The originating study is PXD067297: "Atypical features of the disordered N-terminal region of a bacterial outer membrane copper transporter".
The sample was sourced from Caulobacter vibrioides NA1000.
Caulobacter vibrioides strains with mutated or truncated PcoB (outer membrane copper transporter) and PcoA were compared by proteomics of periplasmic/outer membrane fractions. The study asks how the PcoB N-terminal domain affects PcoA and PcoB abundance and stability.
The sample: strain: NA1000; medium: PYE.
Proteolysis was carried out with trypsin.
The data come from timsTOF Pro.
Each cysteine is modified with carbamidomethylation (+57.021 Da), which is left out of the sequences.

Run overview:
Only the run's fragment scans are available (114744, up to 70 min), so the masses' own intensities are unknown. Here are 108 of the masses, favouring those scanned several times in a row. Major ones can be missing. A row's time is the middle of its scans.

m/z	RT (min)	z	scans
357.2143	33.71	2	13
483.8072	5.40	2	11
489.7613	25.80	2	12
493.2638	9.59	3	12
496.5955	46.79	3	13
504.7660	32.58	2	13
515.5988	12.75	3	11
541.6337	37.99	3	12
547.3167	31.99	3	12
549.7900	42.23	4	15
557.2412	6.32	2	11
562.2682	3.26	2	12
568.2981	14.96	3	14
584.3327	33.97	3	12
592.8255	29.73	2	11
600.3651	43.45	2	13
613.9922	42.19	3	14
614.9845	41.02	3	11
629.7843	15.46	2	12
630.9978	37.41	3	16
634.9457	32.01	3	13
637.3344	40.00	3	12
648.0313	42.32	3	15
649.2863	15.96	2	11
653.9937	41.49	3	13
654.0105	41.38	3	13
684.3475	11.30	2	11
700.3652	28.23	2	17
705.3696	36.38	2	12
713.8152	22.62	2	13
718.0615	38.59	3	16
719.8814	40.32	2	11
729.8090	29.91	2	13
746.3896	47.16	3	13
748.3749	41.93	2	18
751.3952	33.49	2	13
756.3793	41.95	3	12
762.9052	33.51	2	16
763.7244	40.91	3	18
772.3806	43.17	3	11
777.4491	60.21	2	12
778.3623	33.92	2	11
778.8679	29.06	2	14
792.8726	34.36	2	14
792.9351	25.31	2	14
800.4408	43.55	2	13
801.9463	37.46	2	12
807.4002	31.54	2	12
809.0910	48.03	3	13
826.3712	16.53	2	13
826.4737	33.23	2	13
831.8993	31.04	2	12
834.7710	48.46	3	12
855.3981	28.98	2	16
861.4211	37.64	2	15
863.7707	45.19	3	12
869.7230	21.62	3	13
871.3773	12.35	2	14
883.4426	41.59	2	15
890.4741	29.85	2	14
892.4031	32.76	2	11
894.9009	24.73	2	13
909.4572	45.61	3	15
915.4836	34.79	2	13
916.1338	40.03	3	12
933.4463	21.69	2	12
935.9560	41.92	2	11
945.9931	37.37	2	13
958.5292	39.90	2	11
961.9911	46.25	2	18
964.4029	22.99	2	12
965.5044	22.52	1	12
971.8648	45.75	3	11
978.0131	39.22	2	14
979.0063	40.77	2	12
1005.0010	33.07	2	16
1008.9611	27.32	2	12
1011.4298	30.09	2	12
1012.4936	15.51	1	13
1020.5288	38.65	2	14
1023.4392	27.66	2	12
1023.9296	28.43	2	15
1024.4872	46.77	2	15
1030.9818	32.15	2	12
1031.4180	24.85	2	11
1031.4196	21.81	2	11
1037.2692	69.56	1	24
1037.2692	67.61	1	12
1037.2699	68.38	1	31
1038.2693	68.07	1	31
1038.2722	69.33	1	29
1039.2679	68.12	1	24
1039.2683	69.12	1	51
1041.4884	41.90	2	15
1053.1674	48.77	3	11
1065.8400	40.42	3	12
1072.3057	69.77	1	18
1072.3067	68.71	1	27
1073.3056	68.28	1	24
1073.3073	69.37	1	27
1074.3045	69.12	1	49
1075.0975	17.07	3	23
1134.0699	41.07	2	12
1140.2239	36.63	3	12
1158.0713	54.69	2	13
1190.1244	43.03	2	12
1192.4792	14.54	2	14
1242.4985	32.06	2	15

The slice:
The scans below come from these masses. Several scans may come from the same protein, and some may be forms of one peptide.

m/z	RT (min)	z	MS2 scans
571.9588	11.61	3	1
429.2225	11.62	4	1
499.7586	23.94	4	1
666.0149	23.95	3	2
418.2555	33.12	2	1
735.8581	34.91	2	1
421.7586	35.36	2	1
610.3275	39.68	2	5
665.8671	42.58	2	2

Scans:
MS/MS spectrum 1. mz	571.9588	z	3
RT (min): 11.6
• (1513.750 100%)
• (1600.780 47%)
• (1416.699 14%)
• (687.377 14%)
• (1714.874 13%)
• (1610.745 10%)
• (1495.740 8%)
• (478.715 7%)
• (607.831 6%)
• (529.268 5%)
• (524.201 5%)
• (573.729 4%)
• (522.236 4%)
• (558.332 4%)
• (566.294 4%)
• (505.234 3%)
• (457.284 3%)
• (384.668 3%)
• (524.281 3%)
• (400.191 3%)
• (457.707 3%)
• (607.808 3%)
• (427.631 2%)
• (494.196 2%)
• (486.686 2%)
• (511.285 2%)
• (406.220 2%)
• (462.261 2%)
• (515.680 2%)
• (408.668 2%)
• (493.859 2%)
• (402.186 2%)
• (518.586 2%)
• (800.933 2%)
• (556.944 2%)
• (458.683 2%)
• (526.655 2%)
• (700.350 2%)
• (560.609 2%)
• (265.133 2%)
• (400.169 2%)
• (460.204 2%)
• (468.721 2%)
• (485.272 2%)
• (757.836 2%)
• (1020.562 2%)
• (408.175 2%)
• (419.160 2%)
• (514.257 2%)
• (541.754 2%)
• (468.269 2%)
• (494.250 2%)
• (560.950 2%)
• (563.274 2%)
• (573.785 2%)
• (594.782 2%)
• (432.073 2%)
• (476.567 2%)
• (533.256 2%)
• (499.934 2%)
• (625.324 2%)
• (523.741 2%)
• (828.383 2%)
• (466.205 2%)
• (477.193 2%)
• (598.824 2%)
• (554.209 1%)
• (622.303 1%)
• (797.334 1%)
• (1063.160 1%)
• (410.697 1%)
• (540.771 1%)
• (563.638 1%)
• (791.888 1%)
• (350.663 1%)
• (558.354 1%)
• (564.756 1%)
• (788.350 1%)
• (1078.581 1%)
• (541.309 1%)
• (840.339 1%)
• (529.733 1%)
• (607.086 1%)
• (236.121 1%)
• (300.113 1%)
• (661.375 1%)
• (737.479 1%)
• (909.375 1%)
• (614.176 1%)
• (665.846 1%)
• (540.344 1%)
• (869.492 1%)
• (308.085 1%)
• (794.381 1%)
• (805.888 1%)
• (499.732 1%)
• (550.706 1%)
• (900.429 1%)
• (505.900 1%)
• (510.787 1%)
Identified fragments:
457.284 y4+
462.261 y8++
494.196 internal PSDHG
510.787 y9++
514.257 b10++
541.309 y5-NH3+
558.332 y5+
566.294 parent-NH3+++
598.824 y11-H2O++
607.831 y11++
687.377 y6+
700.350 y13-NH3++
791.888 y15-H2O++
1020.562 y9+
1416.699 y13+
1495.740 y14-H2O+
1513.750 y14+
1600.780 y15+
Candidate peptides:
1. ISPSDHGPHVETGKPR, probability 99%
Protein: DUF2939 domain-containing protein (CCNA_01828, A0A0H3C8W7)

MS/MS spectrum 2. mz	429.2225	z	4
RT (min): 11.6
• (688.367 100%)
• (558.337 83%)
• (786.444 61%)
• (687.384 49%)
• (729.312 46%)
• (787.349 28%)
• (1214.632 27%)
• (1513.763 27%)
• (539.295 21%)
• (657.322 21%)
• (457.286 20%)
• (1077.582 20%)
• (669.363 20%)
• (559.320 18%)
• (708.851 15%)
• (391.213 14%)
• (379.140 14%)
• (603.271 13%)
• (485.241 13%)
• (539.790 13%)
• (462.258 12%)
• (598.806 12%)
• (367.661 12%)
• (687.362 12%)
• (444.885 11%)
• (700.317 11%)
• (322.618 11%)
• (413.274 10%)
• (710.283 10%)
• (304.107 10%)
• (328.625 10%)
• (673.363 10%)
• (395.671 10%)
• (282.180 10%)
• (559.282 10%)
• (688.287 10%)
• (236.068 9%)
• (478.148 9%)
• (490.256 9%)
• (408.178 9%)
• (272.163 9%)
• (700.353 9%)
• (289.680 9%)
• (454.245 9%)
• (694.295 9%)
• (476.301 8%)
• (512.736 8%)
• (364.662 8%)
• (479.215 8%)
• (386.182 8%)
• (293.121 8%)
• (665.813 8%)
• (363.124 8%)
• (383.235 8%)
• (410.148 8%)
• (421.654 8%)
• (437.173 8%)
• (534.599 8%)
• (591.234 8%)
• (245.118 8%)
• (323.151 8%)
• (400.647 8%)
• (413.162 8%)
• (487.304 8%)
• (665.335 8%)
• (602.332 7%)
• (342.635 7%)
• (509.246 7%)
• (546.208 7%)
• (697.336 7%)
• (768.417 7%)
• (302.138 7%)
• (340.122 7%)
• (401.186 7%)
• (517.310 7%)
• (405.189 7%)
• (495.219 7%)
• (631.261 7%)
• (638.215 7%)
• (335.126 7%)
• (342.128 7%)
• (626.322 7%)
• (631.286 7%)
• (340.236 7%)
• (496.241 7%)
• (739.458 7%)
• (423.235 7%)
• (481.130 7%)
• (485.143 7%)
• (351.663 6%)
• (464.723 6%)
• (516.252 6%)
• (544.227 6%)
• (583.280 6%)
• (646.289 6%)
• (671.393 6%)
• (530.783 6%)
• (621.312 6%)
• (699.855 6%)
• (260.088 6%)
Same neutral mass as scan 1, in a different charge state and at about the same time. The peaks in common include scan 1's y4+, y5+, y6+, y8++ and y14+.
Identified fragments:
383.235 y3-NH3+
386.182 b11+++
391.213 internal GPHV
457.286 y4+
462.258 y8++
464.723 b9++
530.783 y10-NH3++
539.295 y10++
558.337 y5+
598.806 y11-H2O++
665.335 y12++
669.363 y6-H2O+
687.384 y6+
699.855 y13-H2O++
700.353 y13-H2O++ isotope
708.851 y13++
786.444 y7+
1077.582 y10+
1214.632 y11+
1513.763 y14+
Candidate peptides:
1. ISPSDHGPHVETGKPR, probability 99%
Protein: DUF2939 domain-containing protein (CCNA_01828, A0A0H3C8W7)

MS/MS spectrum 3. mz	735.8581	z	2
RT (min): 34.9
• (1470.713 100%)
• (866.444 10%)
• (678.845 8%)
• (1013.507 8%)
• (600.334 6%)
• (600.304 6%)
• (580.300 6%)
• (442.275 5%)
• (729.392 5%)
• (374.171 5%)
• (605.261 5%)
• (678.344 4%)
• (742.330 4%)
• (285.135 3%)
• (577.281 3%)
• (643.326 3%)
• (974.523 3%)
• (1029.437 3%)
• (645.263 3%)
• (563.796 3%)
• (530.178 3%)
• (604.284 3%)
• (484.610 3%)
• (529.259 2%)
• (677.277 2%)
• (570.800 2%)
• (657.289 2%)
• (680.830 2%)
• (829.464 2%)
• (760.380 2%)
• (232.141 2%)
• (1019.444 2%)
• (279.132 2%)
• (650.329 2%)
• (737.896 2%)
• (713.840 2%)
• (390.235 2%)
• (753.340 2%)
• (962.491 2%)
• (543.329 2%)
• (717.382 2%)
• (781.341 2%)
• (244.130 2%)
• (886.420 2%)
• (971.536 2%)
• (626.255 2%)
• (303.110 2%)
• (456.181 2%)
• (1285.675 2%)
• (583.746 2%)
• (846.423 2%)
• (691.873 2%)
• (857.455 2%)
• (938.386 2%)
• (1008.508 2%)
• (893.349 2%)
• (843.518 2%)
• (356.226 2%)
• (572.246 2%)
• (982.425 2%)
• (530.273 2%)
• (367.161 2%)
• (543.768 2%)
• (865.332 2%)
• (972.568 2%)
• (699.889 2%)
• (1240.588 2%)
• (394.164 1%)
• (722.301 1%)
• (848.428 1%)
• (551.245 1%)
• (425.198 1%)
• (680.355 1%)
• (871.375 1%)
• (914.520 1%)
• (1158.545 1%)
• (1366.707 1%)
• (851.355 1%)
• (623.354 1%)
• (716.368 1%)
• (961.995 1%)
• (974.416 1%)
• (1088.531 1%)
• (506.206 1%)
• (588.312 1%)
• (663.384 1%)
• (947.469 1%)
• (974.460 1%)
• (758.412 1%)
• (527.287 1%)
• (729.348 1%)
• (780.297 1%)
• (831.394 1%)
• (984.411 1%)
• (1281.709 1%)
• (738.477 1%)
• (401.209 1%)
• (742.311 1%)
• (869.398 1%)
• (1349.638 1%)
Identified fragments:
232.141 y2+
244.130 a3+
442.275 y4+
543.329 y5+
600.304 y10++
605.261 b5+
678.344 y12++
729.392 y7+
742.330 b6+
848.428 y8-H2O+
866.444 y8+
871.375 b7+
1013.507 y9+
1029.437 b9+
1470.713 parent+
Candidate peptides:
1. DGVWFHEGTPIGR, probability 99%
Protein: DUF1285 domain-containing protein (CCNA_00411, A0A0H3C596)

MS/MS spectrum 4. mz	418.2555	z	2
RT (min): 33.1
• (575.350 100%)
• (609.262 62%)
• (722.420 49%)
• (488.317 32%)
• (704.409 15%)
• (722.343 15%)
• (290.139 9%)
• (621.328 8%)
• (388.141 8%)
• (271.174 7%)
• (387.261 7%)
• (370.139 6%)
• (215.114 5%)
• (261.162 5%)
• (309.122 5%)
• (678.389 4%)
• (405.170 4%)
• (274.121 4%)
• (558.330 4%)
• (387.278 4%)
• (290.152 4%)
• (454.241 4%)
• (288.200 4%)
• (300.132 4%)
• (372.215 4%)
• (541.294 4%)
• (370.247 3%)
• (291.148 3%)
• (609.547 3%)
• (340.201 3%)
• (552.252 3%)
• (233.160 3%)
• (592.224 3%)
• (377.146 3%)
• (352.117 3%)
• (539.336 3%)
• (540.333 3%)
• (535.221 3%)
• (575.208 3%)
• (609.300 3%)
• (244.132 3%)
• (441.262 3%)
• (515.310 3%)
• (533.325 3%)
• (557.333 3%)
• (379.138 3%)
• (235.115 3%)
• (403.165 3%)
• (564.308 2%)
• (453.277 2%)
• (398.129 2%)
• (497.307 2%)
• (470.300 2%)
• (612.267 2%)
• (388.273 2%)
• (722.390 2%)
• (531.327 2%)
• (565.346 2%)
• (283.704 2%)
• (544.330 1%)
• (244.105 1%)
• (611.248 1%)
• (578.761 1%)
Identified fragments:
261.162 b2+
271.174 y2-NH3+
288.200 y2+
370.247 y3-NH3+
387.278 y3+
470.300 y4-H2O+
488.317 y4+
557.333 y5-H2O+
558.330 y5-NH3+
575.350 y5+
704.409 y6-H2O+
722.420 y6+
Candidate peptides:
1. LFSTVLR, probability 99%
Protein: DUF1285 domain-containing protein (CCNA_00411, A0A0H3C596)

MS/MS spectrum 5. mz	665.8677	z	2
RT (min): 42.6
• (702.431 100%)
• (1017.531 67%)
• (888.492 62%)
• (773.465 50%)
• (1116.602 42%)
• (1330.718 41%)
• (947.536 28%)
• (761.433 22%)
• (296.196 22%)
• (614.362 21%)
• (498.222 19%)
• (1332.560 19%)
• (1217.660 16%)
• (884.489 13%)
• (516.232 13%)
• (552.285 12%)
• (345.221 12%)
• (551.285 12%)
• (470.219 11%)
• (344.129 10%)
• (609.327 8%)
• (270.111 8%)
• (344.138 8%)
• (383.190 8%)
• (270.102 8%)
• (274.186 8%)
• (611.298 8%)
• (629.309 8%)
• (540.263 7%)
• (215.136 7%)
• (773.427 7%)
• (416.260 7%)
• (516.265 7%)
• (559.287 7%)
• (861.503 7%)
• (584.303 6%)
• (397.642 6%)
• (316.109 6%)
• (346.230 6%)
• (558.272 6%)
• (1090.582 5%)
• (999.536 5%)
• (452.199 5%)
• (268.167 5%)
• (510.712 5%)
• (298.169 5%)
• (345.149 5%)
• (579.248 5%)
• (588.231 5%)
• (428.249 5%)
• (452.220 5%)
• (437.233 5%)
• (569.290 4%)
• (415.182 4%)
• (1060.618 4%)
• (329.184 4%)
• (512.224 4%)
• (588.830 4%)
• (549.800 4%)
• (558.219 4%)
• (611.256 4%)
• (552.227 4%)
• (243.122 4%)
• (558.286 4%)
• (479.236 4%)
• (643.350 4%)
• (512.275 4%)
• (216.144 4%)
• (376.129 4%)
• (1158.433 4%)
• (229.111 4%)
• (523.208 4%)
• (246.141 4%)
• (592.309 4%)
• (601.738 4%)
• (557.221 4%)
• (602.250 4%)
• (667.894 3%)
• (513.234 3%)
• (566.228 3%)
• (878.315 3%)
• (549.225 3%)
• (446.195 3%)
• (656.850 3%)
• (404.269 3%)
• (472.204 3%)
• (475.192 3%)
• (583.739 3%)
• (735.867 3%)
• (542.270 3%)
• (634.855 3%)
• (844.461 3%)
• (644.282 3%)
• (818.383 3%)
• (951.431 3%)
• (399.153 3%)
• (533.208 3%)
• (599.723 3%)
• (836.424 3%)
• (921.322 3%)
Identified fragments:
215.136 b2+
274.186 y2+
296.196 b3-H2O+
345.221 y3+
415.182 internal VEDA
540.263 b5-H2O+
549.800 y10-H2O++
558.272 b5+
609.327 y11++
611.298 b6-H2O+
629.309 b6+
702.431 y6+
773.465 y7+
888.492 y8+
999.536 y9-H2O+
1017.531 y9+
1116.602 y10+
1217.660 y11+
Candidate peptides:
1. ITVEDAPFIAVR, probability 99%
Protein: DUF1285 domain-containing protein (CCNA_00411, A0A0H3C596)

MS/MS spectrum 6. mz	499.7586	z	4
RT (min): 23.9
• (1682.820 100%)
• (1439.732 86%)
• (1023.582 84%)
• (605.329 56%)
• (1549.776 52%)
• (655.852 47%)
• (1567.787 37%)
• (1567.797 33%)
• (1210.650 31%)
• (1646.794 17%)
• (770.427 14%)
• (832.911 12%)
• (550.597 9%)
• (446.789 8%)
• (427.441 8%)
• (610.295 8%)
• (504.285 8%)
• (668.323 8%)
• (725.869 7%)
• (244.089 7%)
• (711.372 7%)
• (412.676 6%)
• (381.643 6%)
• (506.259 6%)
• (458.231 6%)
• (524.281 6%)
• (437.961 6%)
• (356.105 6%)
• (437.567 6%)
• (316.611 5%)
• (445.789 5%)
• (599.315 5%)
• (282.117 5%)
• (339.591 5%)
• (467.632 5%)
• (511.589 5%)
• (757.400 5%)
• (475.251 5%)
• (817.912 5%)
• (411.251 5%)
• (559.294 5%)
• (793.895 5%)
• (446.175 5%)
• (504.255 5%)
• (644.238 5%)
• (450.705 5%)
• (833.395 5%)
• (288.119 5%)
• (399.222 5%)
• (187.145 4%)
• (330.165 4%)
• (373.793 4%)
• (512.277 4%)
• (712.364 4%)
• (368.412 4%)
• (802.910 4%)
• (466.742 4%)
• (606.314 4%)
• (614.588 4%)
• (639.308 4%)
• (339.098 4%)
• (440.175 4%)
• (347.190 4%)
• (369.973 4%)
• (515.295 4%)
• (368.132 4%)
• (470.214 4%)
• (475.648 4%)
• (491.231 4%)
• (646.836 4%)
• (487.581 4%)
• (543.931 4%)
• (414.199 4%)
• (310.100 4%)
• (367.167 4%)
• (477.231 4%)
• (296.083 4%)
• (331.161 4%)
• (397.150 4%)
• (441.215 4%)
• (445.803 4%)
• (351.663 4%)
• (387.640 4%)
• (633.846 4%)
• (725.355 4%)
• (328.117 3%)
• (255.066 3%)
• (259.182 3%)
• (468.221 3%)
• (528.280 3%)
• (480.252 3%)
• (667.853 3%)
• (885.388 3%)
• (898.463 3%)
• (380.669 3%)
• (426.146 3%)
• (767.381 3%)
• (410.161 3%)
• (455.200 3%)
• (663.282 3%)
Identified fragments:
288.119 internal ETG
330.165 internal TID
411.251 y3+
437.567 y11+++
599.315 y15+++
605.329 y10++
646.836 y11-H2O++
655.852 y11++
668.323 b6-H2O+
711.372 y12-H2O++
770.427 y6+
832.911 y14-H2O++
833.395 y14-NH3++
898.463 y15++
1023.582 y8+
1439.732 y12+
1549.776 y13-H2O+
1567.787 b14-H2O+
1567.797 y13+
1682.820 y14+
Candidate peptides:
1. VTIDQETGEPRPYVHVR, probability 99%
Protein: DUF1285 domain-containing protein (CCNA_00411, A0A0H3C596)

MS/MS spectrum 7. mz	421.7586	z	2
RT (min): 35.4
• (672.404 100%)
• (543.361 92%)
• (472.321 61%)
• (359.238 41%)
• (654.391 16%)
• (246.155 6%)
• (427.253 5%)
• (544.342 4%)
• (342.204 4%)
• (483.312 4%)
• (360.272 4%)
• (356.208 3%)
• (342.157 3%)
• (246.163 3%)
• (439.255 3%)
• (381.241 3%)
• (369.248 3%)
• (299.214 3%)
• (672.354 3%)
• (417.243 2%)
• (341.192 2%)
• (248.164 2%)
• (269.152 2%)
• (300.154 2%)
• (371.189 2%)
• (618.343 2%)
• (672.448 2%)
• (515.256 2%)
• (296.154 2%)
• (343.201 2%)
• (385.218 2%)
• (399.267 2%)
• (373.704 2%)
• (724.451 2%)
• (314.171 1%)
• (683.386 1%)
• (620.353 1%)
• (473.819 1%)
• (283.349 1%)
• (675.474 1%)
Identified fragments:
246.155 y2+
300.154 b3+
314.171 internal LEA
359.238 y3+
369.248 internal ALIA
371.189 b4+
427.253 internal LEAL
472.321 y4+
543.361 y5+
654.391 y6-H2O+
672.404 y6+
Candidate peptides:
1. GLEALIAR, probability 99%
Protein: DUF1285 domain-containing protein (CCNA_00411, A0A0H3C596)

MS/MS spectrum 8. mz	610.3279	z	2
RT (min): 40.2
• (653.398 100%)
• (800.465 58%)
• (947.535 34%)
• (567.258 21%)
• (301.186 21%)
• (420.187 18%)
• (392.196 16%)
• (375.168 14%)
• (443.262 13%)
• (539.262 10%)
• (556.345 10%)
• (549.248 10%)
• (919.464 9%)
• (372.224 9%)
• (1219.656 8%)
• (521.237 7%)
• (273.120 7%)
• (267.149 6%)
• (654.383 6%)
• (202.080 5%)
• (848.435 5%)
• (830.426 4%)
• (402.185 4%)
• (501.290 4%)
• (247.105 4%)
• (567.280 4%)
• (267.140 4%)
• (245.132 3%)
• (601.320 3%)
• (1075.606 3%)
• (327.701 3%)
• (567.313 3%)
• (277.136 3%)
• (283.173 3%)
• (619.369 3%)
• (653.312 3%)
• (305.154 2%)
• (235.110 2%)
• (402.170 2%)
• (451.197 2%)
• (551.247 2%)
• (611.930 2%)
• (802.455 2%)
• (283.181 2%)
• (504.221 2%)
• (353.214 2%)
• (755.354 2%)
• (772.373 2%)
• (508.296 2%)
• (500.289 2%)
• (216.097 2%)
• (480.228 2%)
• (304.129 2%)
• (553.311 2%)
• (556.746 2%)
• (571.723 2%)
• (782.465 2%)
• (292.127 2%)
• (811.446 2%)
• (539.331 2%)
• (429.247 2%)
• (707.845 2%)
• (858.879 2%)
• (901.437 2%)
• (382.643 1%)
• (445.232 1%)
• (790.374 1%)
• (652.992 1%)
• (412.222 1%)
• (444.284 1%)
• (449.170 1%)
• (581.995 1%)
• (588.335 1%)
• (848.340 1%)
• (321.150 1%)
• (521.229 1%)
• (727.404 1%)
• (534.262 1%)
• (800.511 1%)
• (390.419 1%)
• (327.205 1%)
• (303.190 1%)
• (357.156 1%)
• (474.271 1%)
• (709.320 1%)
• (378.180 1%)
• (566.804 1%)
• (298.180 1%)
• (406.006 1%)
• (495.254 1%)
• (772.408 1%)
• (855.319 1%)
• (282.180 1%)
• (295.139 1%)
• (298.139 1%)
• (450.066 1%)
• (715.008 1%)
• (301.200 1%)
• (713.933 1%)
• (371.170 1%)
Identified fragments:
202.080 b3+
273.120 b4+
282.180 internal PIA
301.186 y3+
327.205 y7++
372.224 y4+
392.196 a5+
402.170 b5-H2O+
420.187 b5+
429.247 internal FPIA
443.262 y5+
474.271 y9++
539.262 a6+
549.248 b6-H2O+
556.345 y6+
566.804 y12++
567.258 b6+
601.320 parent-H2O++
653.398 y7+
800.465 y8+
830.426 b9-H2O+
848.435 b9+
919.464 b10+
947.535 y9+
1075.606 y11+
Candidate peptides:
1. SGGAFFPIAAPGK, probability 99%
Protein: DUF1285 domain-containing protein (CCNA_00411, A0A0H3C596)

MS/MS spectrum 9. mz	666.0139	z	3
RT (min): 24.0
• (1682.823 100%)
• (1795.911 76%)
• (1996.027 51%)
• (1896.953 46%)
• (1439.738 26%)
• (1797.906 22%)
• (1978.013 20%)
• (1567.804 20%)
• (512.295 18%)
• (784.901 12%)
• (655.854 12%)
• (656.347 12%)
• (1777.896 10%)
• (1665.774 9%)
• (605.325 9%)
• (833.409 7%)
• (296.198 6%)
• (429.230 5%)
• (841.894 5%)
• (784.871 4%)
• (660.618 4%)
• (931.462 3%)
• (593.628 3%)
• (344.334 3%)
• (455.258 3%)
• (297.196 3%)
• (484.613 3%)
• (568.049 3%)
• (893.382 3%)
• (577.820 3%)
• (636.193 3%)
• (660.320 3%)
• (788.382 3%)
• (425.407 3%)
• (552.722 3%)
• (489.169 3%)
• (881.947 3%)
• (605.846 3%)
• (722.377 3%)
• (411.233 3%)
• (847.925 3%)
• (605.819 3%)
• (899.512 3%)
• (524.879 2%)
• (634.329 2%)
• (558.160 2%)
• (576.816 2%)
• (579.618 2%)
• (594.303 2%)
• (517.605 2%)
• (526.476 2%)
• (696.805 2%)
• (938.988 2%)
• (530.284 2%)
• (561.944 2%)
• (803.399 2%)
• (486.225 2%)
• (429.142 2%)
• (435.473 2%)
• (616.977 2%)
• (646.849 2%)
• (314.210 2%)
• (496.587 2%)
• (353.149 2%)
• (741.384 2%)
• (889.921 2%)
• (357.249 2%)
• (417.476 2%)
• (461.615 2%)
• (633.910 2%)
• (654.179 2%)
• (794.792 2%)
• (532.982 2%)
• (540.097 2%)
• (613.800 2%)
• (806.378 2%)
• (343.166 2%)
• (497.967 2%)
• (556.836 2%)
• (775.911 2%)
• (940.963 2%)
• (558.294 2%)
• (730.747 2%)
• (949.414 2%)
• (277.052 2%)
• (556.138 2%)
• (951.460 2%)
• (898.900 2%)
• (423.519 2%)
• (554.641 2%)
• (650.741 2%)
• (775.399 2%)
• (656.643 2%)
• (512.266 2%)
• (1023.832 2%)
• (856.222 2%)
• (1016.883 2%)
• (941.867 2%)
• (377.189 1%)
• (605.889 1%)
The same neutral mass as scan 6, at another charge and at about the same time. Shared peaks include scan 6's y10++, y11++, y12+, y13+ and y14+.
Identified fragments:
296.198 b3-H2O+
314.210 b3+
429.230 b4+
455.258 y7-NH3++
512.295 y8++
576.816 y9++
605.325 y10++
613.800 b11++
646.849 y11-H2O++
655.854 y11++
656.347 y5-NH3+
775.399 y13-H2O++
784.871 b14-NH3++
833.409 y14-NH3++
1439.738 y12+
1567.804 y13+
1665.774 y14-NH3+
1682.823 y14+
1777.896 y15-H2O+
1795.911 y15+
1896.953 y16+
1996.027 parent+
Candidate peptides:
1. VTIDQETGEPRPYVHVR, probability 99%
Protein: DUF1285 domain-containing protein (CCNA_00411, A0A0H3C596)

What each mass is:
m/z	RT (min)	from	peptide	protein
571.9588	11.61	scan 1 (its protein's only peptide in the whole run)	ISPSDHGPHVETGKPR	DUF2939 domain-containing protein (A0A0H3C8W7) (rests on one peptide)
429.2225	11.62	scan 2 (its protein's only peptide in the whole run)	ISPSDHGPHVETGKPR	DUF2939 domain-containing protein (A0A0H3C8W7) (rests on one peptide)
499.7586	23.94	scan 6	VTIDQETGEPRPYVHVR	DUF1285 domain-containing protein (A0A0H3C596)
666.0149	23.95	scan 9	VTIDQETGEPRPYVHVR	DUF1285 domain-containing protein (A0A0H3C596)
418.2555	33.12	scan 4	LFSTVLR	DUF1285 domain-containing protein (A0A0H3C596)
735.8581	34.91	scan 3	DGVWFHEGTPIGR	DUF1285 domain-containing protein (A0A0H3C596)
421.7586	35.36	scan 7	GLEALIAR	DUF1285 domain-containing protein (A0A0H3C596)
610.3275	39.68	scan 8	SGGAFFPIAAPGK	DUF1285 domain-containing protein (A0A0H3C596)
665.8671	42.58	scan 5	ITVEDAPFIAVR	DUF1285 domain-containing protein (A0A0H3C596)

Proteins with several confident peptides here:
- Scans 3, 4, 5, 6, 7, 8 and 9: 6 peptides of DUF1285 domain-containing protein (CCNA_00411, A0A0H3C596). These scans cover residues 46-58, 64-70, 87-98, 126-142, 144-151 and 172-184 of its 187 residues.